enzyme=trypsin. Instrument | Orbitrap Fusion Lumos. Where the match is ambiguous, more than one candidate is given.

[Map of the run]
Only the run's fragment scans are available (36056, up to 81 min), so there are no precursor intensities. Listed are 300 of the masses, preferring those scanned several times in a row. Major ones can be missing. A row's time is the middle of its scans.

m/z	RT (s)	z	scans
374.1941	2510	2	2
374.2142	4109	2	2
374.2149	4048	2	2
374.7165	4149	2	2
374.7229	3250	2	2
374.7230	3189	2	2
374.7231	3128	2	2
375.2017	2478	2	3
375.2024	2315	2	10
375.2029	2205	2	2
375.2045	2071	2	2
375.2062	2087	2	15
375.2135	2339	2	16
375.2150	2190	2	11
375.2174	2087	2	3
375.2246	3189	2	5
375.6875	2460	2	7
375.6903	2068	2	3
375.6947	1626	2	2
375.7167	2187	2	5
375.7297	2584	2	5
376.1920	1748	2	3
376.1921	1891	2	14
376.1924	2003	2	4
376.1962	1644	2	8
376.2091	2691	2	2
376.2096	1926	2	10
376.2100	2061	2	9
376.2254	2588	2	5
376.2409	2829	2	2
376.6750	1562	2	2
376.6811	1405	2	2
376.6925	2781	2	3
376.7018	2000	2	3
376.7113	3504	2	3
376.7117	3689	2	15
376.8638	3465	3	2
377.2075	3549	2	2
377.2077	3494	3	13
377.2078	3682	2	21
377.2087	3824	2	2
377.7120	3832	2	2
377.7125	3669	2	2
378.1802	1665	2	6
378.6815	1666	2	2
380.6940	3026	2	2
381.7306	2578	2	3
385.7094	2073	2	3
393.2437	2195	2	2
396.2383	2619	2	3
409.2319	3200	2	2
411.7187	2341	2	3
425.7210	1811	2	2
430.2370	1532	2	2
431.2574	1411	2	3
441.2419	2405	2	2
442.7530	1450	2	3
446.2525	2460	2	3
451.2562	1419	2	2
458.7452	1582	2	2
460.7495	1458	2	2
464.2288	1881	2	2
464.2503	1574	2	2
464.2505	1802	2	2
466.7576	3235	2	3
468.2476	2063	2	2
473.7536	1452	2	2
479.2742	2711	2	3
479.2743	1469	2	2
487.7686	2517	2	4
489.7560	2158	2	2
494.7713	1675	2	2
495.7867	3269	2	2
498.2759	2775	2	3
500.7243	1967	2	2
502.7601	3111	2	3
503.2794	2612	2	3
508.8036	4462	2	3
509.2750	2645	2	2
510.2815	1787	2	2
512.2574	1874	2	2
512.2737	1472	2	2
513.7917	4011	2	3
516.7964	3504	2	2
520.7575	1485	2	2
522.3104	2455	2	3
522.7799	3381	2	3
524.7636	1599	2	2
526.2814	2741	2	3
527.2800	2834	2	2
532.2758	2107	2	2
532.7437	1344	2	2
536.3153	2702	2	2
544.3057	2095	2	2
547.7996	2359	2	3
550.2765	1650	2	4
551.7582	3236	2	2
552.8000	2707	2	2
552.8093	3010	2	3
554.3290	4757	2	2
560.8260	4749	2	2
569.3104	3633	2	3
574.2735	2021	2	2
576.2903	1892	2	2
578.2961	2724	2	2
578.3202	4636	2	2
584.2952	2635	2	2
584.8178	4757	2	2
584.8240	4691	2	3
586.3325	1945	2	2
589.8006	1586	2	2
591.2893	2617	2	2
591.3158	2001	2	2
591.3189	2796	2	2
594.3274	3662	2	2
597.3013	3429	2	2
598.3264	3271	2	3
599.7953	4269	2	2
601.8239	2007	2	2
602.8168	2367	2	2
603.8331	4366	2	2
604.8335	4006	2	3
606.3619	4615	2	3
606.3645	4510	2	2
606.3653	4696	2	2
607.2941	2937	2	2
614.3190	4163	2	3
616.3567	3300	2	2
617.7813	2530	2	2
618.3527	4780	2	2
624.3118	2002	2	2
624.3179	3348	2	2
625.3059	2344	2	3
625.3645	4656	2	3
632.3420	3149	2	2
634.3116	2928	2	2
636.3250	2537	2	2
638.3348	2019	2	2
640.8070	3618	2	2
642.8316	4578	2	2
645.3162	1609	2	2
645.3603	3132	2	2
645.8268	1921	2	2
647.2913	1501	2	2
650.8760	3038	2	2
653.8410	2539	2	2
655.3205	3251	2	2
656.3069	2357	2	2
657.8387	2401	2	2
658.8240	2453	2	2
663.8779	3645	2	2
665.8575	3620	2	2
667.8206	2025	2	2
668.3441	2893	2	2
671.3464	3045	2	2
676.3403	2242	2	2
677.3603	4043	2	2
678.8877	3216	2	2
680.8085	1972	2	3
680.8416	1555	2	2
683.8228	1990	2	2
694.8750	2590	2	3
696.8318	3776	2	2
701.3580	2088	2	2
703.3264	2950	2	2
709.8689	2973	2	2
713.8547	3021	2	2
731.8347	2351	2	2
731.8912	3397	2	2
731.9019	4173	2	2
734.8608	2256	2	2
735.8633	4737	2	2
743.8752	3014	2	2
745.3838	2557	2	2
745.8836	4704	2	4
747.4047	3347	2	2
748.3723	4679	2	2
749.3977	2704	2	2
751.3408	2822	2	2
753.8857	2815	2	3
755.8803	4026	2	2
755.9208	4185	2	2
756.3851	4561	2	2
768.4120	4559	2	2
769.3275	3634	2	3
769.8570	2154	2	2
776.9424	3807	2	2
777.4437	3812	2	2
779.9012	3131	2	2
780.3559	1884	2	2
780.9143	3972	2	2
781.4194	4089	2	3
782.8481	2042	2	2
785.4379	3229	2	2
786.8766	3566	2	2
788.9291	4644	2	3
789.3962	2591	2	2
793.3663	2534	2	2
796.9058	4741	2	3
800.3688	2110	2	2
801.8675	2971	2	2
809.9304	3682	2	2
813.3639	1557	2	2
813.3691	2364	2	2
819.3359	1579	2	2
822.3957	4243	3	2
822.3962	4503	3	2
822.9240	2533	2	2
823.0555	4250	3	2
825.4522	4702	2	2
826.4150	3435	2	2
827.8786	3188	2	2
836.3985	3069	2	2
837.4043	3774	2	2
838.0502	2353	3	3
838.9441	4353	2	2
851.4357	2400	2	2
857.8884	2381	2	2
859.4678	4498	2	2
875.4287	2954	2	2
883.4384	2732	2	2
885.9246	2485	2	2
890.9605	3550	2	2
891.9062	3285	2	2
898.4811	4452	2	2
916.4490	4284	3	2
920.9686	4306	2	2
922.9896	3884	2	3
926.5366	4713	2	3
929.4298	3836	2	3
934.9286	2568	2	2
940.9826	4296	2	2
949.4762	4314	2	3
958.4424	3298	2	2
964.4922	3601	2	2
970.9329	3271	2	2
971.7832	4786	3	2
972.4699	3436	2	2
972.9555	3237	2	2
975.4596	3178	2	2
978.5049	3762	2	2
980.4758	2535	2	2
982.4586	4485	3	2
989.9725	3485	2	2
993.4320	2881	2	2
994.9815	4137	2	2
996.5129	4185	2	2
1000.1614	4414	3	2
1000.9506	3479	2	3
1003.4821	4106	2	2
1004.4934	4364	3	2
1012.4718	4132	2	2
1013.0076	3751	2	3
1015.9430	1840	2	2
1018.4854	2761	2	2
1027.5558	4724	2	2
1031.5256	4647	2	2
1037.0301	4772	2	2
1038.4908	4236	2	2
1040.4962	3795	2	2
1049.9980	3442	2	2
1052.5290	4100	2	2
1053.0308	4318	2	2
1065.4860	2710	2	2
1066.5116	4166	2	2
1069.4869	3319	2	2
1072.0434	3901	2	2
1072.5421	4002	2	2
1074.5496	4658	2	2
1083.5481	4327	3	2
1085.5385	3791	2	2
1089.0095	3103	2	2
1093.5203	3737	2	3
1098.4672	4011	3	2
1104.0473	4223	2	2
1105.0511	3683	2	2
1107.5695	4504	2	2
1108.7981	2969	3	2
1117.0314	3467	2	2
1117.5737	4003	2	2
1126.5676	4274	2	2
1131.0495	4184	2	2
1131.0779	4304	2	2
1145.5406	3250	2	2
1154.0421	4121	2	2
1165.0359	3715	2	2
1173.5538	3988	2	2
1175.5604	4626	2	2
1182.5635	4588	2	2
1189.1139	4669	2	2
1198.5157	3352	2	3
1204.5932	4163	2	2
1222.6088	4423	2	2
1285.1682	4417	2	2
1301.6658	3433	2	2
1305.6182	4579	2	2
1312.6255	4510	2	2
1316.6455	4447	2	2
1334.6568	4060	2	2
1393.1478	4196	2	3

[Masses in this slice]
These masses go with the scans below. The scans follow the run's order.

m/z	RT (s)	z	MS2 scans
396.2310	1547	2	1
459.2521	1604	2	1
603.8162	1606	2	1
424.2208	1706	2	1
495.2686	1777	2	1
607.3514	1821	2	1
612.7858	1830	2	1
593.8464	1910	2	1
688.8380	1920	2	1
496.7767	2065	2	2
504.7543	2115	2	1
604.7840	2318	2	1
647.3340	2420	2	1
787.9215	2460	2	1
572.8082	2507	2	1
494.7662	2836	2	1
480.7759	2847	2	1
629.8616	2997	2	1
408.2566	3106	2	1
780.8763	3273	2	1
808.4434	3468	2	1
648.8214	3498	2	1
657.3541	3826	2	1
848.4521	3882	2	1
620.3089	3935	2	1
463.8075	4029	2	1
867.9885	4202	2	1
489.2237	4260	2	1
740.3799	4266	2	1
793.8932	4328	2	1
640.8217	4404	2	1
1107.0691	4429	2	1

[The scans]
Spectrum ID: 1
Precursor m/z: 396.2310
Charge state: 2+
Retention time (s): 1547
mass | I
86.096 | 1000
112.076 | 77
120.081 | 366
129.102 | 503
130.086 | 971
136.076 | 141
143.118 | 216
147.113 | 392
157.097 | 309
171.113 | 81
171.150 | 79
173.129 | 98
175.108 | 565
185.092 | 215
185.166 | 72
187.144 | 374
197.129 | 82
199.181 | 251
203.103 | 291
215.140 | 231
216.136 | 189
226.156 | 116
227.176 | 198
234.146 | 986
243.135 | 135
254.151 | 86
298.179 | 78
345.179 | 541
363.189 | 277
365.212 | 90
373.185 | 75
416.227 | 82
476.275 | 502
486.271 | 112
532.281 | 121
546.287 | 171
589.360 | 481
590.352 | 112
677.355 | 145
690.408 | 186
Peptide matches:
1. TTLIESK, probability 0.98
Ion assignments:
y1+	147.113
y2+	234.146
y3+	363.189
y4+	476.275
y5+	589.360
y6+	690.408
b2+	203.103
y1-H2O+	129.102
y1-NH3+	130.086
y2-H2O+	216.136
y3-H2O+	345.179
b2-H2O+	185.092
b3-H2O+	298.179
a2+	175.108
TL-CO internal	187.144
TL-H2O internal	197.129
LI-CO internal	199.181
TL internal	215.140
LI internal	227.176
IE internal	243.135
imm(L/I)	86.096

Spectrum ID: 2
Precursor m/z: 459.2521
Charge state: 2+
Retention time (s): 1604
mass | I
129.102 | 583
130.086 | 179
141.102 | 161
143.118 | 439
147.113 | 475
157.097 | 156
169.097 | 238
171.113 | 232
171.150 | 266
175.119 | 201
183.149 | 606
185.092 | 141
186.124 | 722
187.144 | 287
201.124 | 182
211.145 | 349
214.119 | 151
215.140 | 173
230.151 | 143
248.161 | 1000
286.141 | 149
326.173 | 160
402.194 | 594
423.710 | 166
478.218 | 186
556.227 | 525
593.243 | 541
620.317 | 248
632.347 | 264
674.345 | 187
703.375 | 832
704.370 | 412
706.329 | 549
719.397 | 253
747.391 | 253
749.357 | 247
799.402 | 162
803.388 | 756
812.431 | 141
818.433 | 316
Peptide matches:
1. VADLEAATK, probability 0.98
Ion assignments:
y1+	147.113
y2+	248.161
y7+	747.391
y8+	818.433
b2+	171.113
b3+	286.141
y1-H2O+	129.102
y1-NH3+	130.086
y2-H2O+	230.151
a2+	143.118

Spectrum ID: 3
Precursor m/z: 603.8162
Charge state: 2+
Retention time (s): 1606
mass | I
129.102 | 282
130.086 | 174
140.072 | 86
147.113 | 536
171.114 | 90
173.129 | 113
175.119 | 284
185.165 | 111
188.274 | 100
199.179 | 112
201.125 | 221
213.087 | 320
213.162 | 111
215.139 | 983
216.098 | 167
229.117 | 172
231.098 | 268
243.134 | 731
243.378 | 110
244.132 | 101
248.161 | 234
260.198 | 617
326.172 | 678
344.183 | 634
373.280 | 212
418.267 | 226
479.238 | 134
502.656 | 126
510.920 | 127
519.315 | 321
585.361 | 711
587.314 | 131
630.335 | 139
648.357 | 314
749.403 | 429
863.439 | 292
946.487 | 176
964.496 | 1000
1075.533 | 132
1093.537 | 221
Peptide matches:
1. LETNTETGLTK, probability 0.99
Ion assignments:
y1+	147.113
y2+	248.161
y4+	418.267
y5+	519.315
y6+	648.357
y7+	749.403
y9+	964.496
y10+	1093.537
b2+	243.134
b3+	344.183
y1-H2O+	129.102
y1-NH3+	130.086
y9-H2O+	946.487
y10-H2O+	1075.533
b3-H2O+	326.172
a2+	215.139
GL internal	171.114
ET-H2O internal	213.087
TN internal	216.098
ET internal	231.098

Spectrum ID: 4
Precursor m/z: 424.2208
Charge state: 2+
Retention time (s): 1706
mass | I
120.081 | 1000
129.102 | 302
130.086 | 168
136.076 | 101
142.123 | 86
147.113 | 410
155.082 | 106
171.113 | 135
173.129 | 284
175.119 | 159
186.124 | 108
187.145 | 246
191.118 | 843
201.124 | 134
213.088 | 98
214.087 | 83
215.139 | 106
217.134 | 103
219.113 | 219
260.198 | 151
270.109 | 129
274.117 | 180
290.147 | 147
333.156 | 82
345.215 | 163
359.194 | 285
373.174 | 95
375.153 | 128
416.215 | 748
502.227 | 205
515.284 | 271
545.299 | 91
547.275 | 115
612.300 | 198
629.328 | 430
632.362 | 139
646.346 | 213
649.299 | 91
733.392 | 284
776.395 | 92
Peptide matches:
1. AFNVGPDK, probability 0.99
Ion assignments:
y1+	147.113
y3+	359.194
y4+	416.215
y5+	515.284
y6+	629.328
y7+	776.395
b2+	219.113
b3+	333.156
y1-H2O+	129.102
y1-NH3+	130.086
y6-NH3+	612.300
a2+	191.118
GP internal	155.082
PD internal	213.088
GPD internal	270.109
imm(F)	120.081

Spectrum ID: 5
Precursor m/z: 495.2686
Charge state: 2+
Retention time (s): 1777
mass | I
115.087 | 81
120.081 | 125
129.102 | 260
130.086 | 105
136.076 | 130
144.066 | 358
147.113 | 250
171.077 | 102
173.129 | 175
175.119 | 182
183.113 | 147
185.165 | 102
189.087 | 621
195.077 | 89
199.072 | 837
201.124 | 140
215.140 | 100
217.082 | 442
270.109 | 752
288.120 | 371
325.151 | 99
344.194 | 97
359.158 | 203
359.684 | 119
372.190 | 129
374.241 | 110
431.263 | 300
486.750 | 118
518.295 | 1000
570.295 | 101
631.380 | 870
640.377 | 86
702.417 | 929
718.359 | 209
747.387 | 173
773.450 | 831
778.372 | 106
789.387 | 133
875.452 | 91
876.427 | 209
Peptide matches:
1. DTAALSGGGLK, probability 0.99
Ion assignments:
y1+	147.113
y4+	374.241
y5+	431.263
y6+	518.295
y7+	631.380
y8+	702.417
y9+	773.450
b2+	217.082
b3+	288.120
b4+	359.158
y1-H2O+	129.102
y1-NH3+	130.086
b2-H2O+	199.072
b3-H2O+	270.109
a2+	189.087
prec-NH3++	486.750
LS-CO internal	173.129
LS-H2O internal	183.113
LS internal	201.124

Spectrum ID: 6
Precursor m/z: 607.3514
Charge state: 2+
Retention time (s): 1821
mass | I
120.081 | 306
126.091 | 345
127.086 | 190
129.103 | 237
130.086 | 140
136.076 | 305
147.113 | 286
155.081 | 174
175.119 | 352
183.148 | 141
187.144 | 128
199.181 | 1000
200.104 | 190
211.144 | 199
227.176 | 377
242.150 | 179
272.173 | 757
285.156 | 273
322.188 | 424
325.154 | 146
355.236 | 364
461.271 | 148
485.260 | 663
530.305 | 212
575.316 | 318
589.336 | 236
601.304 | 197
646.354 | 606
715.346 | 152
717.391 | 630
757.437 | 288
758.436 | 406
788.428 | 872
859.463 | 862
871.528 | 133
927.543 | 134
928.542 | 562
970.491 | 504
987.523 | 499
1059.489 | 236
Peptide matches:
1. IIQAAAANSNLK, probability 0.99
Ion assignments:
y1+	147.113
y4+	461.271
y5+	575.316
y6+	646.354
y7+	717.391
y8+	788.428
y9+	859.463
y10+	987.523
b2+	227.176
b3+	355.236
y1-H2O+	129.103
y1-NH3+	130.086
y10-NH3+	970.491
y10-H2O++	485.260
a2+	199.181
QA internal	200.104
IQ internal	242.150
AAAA internal	285.156

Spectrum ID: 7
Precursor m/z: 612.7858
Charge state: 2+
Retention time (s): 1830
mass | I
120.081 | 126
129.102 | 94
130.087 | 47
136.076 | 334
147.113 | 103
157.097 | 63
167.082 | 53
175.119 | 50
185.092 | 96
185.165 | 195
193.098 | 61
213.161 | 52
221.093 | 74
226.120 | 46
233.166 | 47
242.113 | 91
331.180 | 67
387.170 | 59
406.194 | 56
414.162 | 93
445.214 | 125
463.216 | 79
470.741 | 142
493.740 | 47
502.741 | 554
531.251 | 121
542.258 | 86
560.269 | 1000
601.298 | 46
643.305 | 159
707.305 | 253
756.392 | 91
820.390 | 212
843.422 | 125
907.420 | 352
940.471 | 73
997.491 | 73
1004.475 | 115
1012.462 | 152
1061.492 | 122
Peptide matches:
1. YGPSLM(ox)PGGSDK, probability 0.99
Ion assignments:
y1+	147.113
y4+	406.194
y5+	463.216
y6+	560.269
y7+	707.305
y8+	820.390
y9+	907.420
y10+	1004.475
y10++	502.741
y11+	1061.492
y11++	531.251
b2+	221.093
y1-H2O+	129.102
y1-NH3+	130.087
y6-H2O+	542.258
y7-CH4SO+	643.305
y8-CH4SO+	756.392
y9-CH4SO+	843.422
y9-H2O++	445.214
y10-CH4SO+	940.471
y10-CH4SO++	470.741
y10-H2O++	493.740
y11-CH4SO+	997.491
b4-H2O+	387.170
b6-CH4SO+	601.298
a2+	193.098
PS-CO internal	157.097
PS-H2O internal	167.082
PS internal	185.092
GPS internal	242.113
PGGSD internal	414.162
imm(Y)	136.076

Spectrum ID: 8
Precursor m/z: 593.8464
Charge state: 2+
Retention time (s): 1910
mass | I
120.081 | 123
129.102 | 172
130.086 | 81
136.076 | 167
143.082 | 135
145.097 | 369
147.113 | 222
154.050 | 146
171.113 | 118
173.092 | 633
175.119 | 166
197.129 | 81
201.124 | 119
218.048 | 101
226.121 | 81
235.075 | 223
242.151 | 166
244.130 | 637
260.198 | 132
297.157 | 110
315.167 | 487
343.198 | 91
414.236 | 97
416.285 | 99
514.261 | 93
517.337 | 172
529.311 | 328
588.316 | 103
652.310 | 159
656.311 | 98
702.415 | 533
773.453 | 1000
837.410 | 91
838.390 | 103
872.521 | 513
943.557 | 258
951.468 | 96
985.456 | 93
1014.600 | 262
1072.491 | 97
Peptide matches:
1. TAAAVAGQTGVIK, probability 0.99
Ion assignments:
y1+	147.113
y2+	260.198
y4+	416.285
y5+	517.337
y7+	702.415
y8+	773.453
y9+	872.521
y10+	943.557
y11+	1014.600
b2+	173.092
b3+	244.130
b4+	315.167
b5+	414.236
y1-H2O+	129.102
y1-NH3+	130.086
y7-NH3++	343.198
b3-H2O+	226.121
b4-H2O+	297.157
a2+	145.097
AA internal	143.082
AV internal	171.113
AAV internal	242.151

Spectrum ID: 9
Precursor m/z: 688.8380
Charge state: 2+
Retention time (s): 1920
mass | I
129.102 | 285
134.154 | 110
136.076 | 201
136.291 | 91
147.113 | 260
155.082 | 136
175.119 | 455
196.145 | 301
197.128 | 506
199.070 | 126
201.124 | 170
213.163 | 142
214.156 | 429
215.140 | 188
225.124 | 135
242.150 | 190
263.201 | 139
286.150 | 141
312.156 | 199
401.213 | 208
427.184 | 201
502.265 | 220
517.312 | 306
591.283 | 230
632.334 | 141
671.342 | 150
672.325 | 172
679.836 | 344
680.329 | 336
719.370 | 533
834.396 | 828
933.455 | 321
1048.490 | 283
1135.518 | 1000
Peptide matches:
1. QLSDVDSDTIQR, probability 0.99
Ion assignments:
y1+	175.119
y4+	517.312
y5+	632.334
y6+	719.370
y7+	834.396
y8+	933.455
y9+	1048.490
y10+	1135.518
b2+	242.150
y2-NH3+	286.150
b2-NH3+	225.124
b3-NH3+	312.156
b4-NH3+	427.184
a2+	214.156
prec-H2O++	679.836
prec-NH3++	680.329
TI-H2O internal	197.128
LS internal	201.124
TI internal	215.140

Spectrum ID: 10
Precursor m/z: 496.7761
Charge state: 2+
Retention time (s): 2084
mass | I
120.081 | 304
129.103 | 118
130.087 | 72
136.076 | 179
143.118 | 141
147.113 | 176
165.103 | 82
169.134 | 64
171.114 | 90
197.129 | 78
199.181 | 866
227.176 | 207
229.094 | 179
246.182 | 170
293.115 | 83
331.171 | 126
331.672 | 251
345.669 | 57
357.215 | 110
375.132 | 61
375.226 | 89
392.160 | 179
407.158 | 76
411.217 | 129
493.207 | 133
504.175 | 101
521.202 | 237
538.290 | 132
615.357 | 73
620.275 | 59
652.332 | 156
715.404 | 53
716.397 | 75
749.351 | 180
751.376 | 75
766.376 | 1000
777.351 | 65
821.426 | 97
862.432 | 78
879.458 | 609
Peptide matches:
1. ILNNYEVK, probability 0.99
Ion assignments:
y1+	147.113
y2+	246.182
y3+	375.226
y4+	538.290
y5+	652.332
y6+	766.376
y7+	879.458
b2+	227.176
y1-H2O+	129.103
y1-NH3+	130.087
y3-H2O+	357.215
y6-NH3+	749.351
y7-NH3+	862.432
a2+	199.181
NN internal	229.094
YE internal	293.115
NNY internal	392.160
NYE internal	407.158
NNYE internal	521.202
imm(Y)	136.076

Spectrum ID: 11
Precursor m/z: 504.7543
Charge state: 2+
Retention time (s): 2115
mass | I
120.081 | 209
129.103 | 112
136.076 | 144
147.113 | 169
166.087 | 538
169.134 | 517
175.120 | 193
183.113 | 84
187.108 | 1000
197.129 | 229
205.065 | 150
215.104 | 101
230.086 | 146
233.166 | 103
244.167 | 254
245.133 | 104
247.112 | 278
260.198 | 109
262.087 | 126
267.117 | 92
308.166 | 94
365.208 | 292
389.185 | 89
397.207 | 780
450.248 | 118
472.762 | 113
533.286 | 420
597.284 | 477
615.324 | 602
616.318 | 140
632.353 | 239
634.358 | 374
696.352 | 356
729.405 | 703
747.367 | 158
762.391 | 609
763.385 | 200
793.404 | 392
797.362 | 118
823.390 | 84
Peptide matches:
1. DVPVM(ox)QFR as its M+1 isotope, probability 0.99
Ion assignments:
y1+	175.120
y3+	450.248
y4+	597.284
y5+	696.352
y6+	793.404
y6++	397.207
b2+	215.104
y4-CH4SO+	533.286
y5-CH4SO+	632.353
y6-CH4SO+	729.405
y6-CH4SO++	365.208
a2+	187.108
imm(F)	120.081

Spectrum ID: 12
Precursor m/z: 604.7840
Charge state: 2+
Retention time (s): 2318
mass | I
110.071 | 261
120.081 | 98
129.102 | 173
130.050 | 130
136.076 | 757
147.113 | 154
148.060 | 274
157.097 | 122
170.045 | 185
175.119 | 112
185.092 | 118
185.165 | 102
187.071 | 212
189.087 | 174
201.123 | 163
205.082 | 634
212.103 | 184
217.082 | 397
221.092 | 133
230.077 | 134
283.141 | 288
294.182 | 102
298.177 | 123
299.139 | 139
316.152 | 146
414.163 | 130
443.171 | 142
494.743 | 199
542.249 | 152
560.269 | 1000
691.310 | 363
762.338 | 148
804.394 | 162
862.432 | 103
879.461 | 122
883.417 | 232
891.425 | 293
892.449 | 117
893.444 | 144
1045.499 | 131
Compared with scan 7, this peptide measures about 16.00 Da lighter. Shared peaks include scan 7's b2+, y1+ and y6+. Moved by the same mass, divided by the ion's charge: that scan's y7+ to 691.310, y8+ to 804.394, y9+ to 891.425, y10++ to 494.743, y11+ to 1045.499.
Peptide matches:
1. YGPSLMPGGSDK, probability 0.90
Ion assignments:
y1+	147.113
y6+	560.269
y7+	691.310
y8+	804.394
y9+	891.425
y10++	494.743
y11+	1045.499
b2+	221.092
y1-H2O+	129.102
PGG internal	212.103
PSL internal	298.177
PGGSD internal	414.163
imm(Y)	136.076

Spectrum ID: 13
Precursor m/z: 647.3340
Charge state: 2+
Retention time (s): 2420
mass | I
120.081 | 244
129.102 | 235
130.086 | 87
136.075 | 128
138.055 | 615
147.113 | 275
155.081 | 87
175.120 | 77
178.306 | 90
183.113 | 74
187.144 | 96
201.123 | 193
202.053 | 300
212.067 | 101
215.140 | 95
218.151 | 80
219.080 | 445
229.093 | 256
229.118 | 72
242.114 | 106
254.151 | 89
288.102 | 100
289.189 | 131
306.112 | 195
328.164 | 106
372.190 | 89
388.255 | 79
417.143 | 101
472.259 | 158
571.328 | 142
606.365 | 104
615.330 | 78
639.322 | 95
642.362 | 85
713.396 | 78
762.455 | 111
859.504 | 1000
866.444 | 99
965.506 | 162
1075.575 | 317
Peptide matches:
1. AM(ox)SEPGVAFVAAK, probability 0.99
Ion assignments:
y1+	147.113
y2+	218.151
y3+	289.189
y4+	388.255
y6+	606.365
y8+	762.455
y9+	859.504
y11+	1075.575
b2+	219.080
b3+	306.112
y1-H2O+	129.102
y1-NH3+	130.086
y2-NH3+	201.123
b2-CH4SO+	155.081
b3-CH4SO+	242.114
b3-H2O+	288.102
b4-H2O+	417.143
prec-CH4SO++	615.330
PGV internal	254.151
PGVAF internal	472.259
PGVAFV internal	571.328
imm(F)	120.081

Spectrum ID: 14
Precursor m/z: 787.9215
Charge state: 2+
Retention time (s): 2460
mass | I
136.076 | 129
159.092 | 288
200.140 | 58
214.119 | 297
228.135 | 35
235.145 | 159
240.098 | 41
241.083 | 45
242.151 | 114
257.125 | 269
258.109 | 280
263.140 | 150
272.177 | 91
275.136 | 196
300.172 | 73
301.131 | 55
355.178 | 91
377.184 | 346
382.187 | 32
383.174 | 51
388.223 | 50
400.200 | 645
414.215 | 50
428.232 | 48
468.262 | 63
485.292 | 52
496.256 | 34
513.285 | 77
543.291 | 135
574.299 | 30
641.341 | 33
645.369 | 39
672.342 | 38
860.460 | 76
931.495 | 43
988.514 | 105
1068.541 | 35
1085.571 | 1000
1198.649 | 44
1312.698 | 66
Peptide matches:
1. YVNLPGASQGNVVTR, probability 0.99
Ion assignments:
y6+	645.369
y8+	860.460
y9+	931.495
y10+	988.514
y11+	1085.571
y11++	543.291
y12+	1198.649
y13+	1312.698
b2+	263.140
b3+	377.184
y11-NH3+	1068.541
a2+	235.145
NL-CO internal	200.140
VN internal	214.119
NL internal	228.135
imm(Y)	136.076

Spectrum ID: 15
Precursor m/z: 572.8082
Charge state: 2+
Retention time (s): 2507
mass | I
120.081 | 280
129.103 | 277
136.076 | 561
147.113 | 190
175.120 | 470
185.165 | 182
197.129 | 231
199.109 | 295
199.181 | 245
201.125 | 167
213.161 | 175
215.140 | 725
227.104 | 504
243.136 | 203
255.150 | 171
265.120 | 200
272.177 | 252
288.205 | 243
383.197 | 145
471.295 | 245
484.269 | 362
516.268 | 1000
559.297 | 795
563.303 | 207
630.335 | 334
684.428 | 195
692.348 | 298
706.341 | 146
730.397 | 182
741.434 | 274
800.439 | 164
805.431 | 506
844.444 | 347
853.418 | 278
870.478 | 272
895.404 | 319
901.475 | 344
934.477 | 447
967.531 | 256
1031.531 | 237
Peptide matches:
1. IPELEQM(ox)IR, probability 0.99
Ion assignments:
y1+	175.120
y2+	288.205
y4+	563.303
y5+	692.348
y6+	805.431
y7+	934.477
y8+	1031.531
y8++	516.268
y6-CH4SO+	741.434
y7-CH4SO+	870.478
y8-CH4SO+	967.531
y8-CH4SO++	484.269

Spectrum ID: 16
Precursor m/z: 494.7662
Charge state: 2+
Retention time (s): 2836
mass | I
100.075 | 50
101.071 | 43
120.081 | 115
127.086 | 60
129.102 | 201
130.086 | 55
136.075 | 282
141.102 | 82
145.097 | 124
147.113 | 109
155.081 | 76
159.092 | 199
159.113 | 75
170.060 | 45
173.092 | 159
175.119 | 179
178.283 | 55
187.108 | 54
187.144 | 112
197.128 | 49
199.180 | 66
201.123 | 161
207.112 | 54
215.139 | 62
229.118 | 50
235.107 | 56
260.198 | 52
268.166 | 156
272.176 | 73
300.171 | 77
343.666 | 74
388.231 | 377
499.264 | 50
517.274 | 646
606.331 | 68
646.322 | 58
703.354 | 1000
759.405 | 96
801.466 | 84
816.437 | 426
Peptide matches:
1. ATLWEGGVR, probability 0.99
Ion assignments:
y1+	175.119
y4+	388.231
y5+	517.274
y6+	703.354
y7+	816.437
b2+	173.092
y5-H2O+	499.264
y6-NH3++	343.666
b2-H2O+	155.081
b3-H2O+	268.166
a2+	145.097
TL-CO internal	187.144
TL-H2O internal	197.128
TL internal	215.139
LW-CO internal	272.176
LW internal	300.171
imm(W)	159.092

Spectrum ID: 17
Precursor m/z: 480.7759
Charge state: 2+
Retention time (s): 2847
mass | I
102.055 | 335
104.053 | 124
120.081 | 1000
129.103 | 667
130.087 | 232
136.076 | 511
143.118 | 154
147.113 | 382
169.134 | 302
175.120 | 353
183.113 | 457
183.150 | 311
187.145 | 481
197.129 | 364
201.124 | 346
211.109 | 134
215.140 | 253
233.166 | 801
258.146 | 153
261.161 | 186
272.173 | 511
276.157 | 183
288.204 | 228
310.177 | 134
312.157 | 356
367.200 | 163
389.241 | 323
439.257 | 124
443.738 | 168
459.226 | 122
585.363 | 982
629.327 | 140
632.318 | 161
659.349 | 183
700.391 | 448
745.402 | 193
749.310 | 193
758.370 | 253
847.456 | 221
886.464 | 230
Peptide matches:
1. VPDFILEK, probability 0.85
Ion assignments:
y1+	147.113
y2+	276.157
y3+	389.241
b2+	197.129
b3+	312.157
b4+	459.226
y1-H2O+	129.103
y1-NH3+	130.087
y2-H2O+	258.146
a2+	169.134
imm(E)	102.055
imm(F)	120.081

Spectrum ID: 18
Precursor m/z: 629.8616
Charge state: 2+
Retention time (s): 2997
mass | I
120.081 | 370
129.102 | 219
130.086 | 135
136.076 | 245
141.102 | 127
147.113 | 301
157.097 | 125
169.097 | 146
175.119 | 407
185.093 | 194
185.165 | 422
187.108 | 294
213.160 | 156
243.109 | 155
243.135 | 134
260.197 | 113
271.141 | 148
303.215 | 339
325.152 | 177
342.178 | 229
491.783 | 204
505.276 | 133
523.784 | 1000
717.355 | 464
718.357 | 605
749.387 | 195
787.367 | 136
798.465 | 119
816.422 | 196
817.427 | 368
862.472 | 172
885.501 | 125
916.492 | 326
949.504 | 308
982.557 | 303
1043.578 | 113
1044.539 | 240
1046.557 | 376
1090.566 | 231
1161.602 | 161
Peptide matches:
1. VLPSIM(ox)NEVLK, probability 0.99
Ion assignments:
y1+	147.113
y2+	260.197
y6+	749.387
y7+	862.472
y8+	949.504
y9+	1046.557
y9++	523.784
b2+	213.160
y1-H2O+	129.102
y1-NH3+	130.086
y8-CH4SO+	885.501
y9-CH4SO+	982.557
y9-CH4SO++	491.783
a2+	185.165

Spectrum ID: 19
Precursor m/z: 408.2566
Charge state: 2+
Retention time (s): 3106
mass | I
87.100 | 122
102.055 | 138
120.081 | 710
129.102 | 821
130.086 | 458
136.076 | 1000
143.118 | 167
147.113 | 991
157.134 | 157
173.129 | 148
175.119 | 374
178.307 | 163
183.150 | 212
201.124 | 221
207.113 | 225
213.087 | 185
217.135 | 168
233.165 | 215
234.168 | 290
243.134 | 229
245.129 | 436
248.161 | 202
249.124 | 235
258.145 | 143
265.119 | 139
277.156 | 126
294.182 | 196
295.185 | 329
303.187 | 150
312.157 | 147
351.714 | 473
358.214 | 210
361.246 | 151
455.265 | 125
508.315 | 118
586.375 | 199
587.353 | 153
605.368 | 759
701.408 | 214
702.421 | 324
Peptide matches:
1. IPPFITK, probability 0.99
Ion assignments:
y1+	147.113
y2+	248.161
y3+	361.246
y4+	508.315
y5+	605.368
y5++	303.187
y6+	702.421
y6++	351.714
b4+	455.265
y1-H2O+	129.102
y1-NH3+	130.086
y5-H2O+	587.353
y5-H2O++	294.182
a2+	183.150
PF-CO internal	217.135
PF internal	245.129
PFI internal	358.214
imm(F)	120.081

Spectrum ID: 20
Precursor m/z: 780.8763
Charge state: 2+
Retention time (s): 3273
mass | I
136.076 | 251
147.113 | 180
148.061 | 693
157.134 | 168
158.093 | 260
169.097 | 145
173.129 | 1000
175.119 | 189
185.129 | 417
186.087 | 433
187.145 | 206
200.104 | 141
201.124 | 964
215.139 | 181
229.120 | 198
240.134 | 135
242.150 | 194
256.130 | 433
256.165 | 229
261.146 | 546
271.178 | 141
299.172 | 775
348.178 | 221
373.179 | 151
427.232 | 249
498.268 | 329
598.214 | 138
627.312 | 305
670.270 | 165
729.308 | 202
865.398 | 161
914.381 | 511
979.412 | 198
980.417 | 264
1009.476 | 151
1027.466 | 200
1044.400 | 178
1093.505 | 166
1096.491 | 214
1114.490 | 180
Peptide matches:
1. NALQAEGDDLSVSLE, probability 0.99
Ion assignments:
y1+	148.061
y2+	261.146
y3+	348.178
b2+	186.087
b3+	299.172
b4+	427.232
b5+	498.268
b6+	627.312
b9+	914.381
b10+	1027.466
b11+	1114.490
b11-H2O+	1096.491
a2+	158.093
a3+	271.178
AL-CO internal	157.134
LS-CO internal	173.129
AL internal	185.129
QA internal	200.104
LS internal	201.124
DL internal	229.120
LQ internal	242.150

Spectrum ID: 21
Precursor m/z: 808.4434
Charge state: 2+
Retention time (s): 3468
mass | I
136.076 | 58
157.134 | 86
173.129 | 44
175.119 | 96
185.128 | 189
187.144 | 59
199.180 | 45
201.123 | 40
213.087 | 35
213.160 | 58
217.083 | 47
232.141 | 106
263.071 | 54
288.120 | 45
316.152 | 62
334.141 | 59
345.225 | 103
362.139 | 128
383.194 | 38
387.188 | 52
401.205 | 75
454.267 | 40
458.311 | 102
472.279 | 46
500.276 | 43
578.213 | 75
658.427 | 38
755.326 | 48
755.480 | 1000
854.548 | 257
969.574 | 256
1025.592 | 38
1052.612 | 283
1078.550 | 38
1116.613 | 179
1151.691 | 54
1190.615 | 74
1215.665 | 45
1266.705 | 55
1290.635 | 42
Peptide matches:
1. LATDVM(ox)DVPTVIIGR, probability 0.99
Ion assignments:
y1+	175.119
y2+	232.141
y3+	345.225
y4+	458.311
y6+	658.427
y7+	755.480
y8+	854.548
y9+	969.574
y10+	1116.613
y11+	1215.665
b2+	185.128
b4+	401.205
b5+	500.276
y10-CH4SO+	1052.612
y12-CH4SO+	1266.705
b4-H2O+	383.194
a2+	157.134
a5+	472.279
TV-CO internal	173.129
TV internal	201.123
VI internal	213.160
TD internal	217.083
M(ox)D internal	263.071
ATD internal	288.120
TDV internal	316.152
DVM(ox) internal	362.139
ATDV internal	387.188

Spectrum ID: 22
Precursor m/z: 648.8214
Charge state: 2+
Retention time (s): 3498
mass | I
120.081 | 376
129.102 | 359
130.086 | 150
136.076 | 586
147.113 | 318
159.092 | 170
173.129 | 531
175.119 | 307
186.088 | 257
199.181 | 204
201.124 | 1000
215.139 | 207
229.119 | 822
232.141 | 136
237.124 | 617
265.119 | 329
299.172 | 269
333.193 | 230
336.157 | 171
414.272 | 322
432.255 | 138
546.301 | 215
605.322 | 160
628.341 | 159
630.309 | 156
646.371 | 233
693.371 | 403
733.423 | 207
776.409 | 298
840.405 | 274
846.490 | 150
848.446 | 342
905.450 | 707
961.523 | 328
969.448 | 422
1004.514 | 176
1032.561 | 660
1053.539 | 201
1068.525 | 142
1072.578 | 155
Peptide matches:
1. DLVEM(ox)FNSLGR, probability 0.99
Ion assignments:
y1+	175.119
y2+	232.141
y4+	432.255
y5+	546.301
y6+	693.371
y7+	840.405
y8+	969.448
y9+	1068.525
b2+	229.119
y7-CH4SO+	776.409
y8-CH4SO+	905.450
y9-CH4SO+	1004.514
a2+	201.124
imm(F)	120.081

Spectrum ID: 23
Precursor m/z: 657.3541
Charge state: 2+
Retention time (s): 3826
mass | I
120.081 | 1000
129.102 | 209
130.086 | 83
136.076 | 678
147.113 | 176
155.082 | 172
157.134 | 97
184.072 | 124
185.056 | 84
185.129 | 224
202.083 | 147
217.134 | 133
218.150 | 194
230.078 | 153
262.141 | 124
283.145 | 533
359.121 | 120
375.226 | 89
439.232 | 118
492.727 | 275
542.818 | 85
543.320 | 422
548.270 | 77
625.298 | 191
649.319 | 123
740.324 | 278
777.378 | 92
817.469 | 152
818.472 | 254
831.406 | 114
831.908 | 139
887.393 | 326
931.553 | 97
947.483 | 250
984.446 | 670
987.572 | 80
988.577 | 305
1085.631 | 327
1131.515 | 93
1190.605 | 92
Peptide matches:
1. NDPGLSELLLDK, probability 0.90
Ion assignments:
y1+	147.113
y2+	262.141
y3+	375.226
y7+	817.469
y9+	987.572
y10++	542.818
b2+	230.078
y1-H2O+	129.102
y1-NH3+	130.086
a2+	202.083

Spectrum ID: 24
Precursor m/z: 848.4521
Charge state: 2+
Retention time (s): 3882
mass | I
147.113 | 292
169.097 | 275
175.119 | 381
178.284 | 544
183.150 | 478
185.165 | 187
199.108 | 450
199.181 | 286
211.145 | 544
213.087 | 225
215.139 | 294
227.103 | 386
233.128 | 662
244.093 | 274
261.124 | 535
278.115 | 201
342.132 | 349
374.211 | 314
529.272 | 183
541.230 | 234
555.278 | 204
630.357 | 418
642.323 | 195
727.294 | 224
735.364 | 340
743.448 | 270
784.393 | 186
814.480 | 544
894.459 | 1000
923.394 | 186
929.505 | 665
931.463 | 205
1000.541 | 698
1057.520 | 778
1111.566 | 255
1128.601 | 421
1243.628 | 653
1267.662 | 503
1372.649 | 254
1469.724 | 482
Peptide matches:
1. LLPEDQADAILNEVR, probability 0.99
Ion assignments:
y1+	175.119
y5+	630.357
y6+	743.448
y7+	814.480
y8+	929.505
y9+	1000.541
y10+	1128.601
y11+	1243.628
y13+	1469.724
y13++	735.364
y10-NH3+	1111.566
a2+	199.181
PED internal	342.132
PEDQA internal	541.230

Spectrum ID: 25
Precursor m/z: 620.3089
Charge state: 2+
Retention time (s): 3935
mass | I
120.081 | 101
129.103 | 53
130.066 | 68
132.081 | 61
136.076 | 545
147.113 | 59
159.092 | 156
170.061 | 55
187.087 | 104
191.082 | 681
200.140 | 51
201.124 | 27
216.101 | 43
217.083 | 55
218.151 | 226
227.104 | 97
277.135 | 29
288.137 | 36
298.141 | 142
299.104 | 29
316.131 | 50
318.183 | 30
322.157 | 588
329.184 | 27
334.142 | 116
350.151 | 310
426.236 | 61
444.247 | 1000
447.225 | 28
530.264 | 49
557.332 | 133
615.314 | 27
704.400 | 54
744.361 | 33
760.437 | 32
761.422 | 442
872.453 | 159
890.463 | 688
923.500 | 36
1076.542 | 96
Peptide matches:
1. YWEGFLPEAK, probability 0.99
Ion assignments:
y1+	147.113
y2+	218.151
y4+	444.247
y5+	557.332
y6+	704.400
y7+	761.422
y8+	890.463
y9+	1076.542
b2+	350.151
y1-H2O+	129.103
y2-H2O+	200.140
y2-NH3+	201.124
y3-H2O+	329.184
y4-H2O+	426.236
y8-H2O+	872.453
y9-NH3++	530.264
a2+	322.157
PE internal	227.104
WE-CO internal	288.137
PEA internal	298.141
WE internal	316.131
GFL internal	318.183
EGF internal	334.142
EGFL internal	447.225
imm(F)	120.081
imm(Y)	136.076
imm(W)	159.092

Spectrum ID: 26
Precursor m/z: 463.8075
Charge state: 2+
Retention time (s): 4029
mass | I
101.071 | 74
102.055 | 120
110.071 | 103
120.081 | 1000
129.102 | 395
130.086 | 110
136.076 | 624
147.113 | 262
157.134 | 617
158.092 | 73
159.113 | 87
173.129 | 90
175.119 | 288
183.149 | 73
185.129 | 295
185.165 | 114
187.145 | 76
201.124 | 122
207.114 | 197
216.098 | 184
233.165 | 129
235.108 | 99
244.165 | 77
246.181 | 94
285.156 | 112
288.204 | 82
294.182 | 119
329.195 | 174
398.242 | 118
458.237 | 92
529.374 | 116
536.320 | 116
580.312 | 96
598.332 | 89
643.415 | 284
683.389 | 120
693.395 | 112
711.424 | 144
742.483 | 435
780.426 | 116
Peptide matches:
1. ALVNLGLVK, probability 0.99
Ion assignments:
y1+	147.113
y2+	246.181
y5+	529.374
y6+	643.415
y7+	742.483
b2+	185.129
b4+	398.242
y1-H2O+	129.102
y1-NH3+	130.086
a2+	157.134
NLG internal	285.156

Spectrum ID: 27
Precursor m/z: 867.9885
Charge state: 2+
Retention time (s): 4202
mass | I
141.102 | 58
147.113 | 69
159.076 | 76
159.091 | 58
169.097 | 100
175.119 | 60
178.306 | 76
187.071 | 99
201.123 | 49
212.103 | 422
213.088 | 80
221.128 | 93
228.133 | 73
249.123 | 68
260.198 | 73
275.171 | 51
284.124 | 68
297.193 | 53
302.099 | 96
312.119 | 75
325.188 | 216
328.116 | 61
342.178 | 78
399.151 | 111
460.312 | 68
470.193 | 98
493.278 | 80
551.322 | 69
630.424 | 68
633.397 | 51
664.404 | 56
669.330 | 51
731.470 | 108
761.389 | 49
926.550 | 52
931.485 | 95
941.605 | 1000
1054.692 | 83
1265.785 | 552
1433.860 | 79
Peptide matches:
1. DADPAPNIPLTGLSILK, probability 0.99
Ion assignments:
y1+	147.113
y2+	260.198
y4+	460.312
y6+	630.424
y7+	731.470
y9+	941.605
y10+	1054.692
y12+	1265.785
y12++	633.397
y14+	1433.860
b2+	187.071
b3+	302.099
b4+	399.151
b5+	470.193
a2+	159.076
PA-CO internal	141.102
PA internal	169.097
LS internal	201.123
PN internal	212.103
DP internal	213.088
NI internal	228.133
ADP internal	284.124
PNI internal	325.188
PAPNI internal	493.278

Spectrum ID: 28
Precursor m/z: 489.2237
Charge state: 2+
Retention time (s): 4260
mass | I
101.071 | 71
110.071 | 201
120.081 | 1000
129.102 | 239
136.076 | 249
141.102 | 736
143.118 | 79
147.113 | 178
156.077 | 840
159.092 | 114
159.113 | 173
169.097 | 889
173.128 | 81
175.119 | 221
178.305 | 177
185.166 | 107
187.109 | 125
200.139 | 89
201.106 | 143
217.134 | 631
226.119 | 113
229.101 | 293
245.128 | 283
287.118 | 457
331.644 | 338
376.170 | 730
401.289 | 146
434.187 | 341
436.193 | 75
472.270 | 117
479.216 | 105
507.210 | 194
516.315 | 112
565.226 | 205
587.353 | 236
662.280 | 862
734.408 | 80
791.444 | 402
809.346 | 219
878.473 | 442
Peptide matches: unidentified

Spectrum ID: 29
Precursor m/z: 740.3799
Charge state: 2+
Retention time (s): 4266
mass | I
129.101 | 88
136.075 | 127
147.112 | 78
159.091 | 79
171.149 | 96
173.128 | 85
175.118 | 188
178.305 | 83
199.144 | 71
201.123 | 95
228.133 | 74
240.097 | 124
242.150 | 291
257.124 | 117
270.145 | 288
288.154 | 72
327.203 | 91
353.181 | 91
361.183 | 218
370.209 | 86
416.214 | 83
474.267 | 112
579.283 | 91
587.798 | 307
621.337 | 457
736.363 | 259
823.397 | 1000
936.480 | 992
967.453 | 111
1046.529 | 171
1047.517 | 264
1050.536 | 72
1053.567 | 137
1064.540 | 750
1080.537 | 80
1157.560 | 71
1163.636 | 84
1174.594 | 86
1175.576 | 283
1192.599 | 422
Peptide matches:
1. SSIQQLSDFLGER, probability 0.99
Ion assignments:
y1+	175.118
y3+	361.183
y4+	474.267
y5+	621.337
y6+	736.363
y7+	823.397
y8+	936.480
y9+	1064.540
y10+	1192.599
b3+	288.154
b4+	416.214
y9-H2O+	1046.529
y9-NH3+	1047.517
y10-H2O+	1174.594
y10-NH3+	1175.576
y10-H2O++	587.798
b3-H2O+	270.145
SI-CO internal	173.128
SI internal	201.123
IQ internal	242.150
QQ internal	257.124
IQQ internal	370.209

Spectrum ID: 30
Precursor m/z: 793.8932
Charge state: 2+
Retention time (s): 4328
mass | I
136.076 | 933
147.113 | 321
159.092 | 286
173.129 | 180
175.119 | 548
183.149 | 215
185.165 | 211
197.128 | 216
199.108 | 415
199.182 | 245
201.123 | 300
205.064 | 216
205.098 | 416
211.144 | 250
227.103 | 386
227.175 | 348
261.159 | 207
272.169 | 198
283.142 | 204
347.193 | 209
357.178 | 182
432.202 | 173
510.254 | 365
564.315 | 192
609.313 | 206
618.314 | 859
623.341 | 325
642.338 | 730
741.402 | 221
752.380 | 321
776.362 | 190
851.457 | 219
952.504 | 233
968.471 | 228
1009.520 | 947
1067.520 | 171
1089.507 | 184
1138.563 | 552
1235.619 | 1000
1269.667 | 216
Peptide matches:
1. FGFPEGTVELYAEK, probability 0.99
Ion assignments:
y1+	147.113
y3+	347.193
y4+	510.254
y5+	623.341
y6+	752.380
y7+	851.457
y8+	952.504
y9+	1009.520
y10+	1138.563
y11+	1235.619
y11++	618.314
b2+	205.098
y11-H2O++	609.313
TV-CO internal	173.129
PE-CO internal	199.108
TV internal	201.123
PE internal	227.103
imm(Y)	136.076

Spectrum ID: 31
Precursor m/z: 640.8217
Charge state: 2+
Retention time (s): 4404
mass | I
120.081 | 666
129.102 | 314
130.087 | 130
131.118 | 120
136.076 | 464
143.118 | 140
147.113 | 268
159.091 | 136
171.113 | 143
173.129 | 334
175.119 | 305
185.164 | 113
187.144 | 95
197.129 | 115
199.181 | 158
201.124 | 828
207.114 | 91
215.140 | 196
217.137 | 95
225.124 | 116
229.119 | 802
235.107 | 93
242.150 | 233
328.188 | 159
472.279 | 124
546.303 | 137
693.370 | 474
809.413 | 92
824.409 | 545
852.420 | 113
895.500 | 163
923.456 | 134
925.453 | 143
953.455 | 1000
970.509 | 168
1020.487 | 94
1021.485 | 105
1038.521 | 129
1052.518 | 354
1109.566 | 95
Compared with scan 22, this peptide measures about 16.00 Da lighter. The peaks in common include scan 22's b2+, y1+, y5+ and y6+. Moved by the same mass: that scan's y7+ to 824.409, y8+ to 953.455, y9+ to 1052.518.
Peptide matches:
1. DLVEMFNSLGR, probability 0.99
Ion assignments:
y1+	175.119
y5+	546.303
y6+	693.370
y7+	824.409
y8+	953.455
y9+	1052.518
b2+	229.119
b3+	328.188
a2+	201.124
LG-CO internal	143.118
LG internal	171.113
imm(F)	120.081

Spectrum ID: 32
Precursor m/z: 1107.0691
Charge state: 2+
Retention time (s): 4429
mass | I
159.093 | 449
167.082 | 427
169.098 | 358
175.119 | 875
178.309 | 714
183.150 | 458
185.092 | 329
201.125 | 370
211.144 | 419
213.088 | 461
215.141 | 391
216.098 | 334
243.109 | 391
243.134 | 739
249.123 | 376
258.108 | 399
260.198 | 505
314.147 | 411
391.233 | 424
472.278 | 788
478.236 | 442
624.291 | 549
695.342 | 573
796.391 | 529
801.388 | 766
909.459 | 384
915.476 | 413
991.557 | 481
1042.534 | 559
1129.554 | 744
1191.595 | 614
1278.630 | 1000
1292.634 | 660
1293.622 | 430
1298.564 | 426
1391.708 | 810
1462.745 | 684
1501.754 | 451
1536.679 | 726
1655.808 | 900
Peptide matches: none found

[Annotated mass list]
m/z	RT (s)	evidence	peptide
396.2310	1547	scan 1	TTLIESK
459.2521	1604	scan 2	VADLEAATK
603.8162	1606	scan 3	LETNTETGLTK
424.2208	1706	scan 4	AFNVGPDK
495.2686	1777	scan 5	DTAALSGGGLK
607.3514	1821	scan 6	IIQAAAANSNLK
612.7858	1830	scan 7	YGPSLM(ox)PGGSDK
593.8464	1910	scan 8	TAAAVAGQTGVIK
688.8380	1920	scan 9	QLSDVDSDTIQR
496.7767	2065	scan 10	ILNNYEVK
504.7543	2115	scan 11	DVPVM(ox)QFR as its M+1 isotope
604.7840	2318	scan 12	YGPSLMPGGSDK
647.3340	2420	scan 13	AM(ox)SEPGVAFVAAK
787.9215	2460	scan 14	YVNLPGASQGNVVTR
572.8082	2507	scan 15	IPELEQM(ox)IR
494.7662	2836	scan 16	ATLWEGGVR
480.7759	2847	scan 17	VPDFILEK
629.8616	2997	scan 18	VLPSIM(ox)NEVLK
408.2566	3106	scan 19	IPPFITK
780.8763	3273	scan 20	NALQAEGDDLSVSLE
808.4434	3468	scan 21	LATDVM(ox)DVPTVIIGR
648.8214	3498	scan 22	DLVEM(ox)FNSLGR
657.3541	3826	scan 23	NDPGLSELLLDK
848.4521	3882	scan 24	LLPEDQADAILNEVR
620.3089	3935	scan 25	YWEGFLPEAK
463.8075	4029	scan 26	ALVNLGLVK
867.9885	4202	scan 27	DADPAPNIPLTGLSILK
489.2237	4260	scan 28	unknown
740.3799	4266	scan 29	SSIQQLSDFLGER
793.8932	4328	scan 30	FGFPEGTVELYAEK
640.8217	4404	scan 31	DLVEMFNSLGR
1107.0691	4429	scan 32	unknown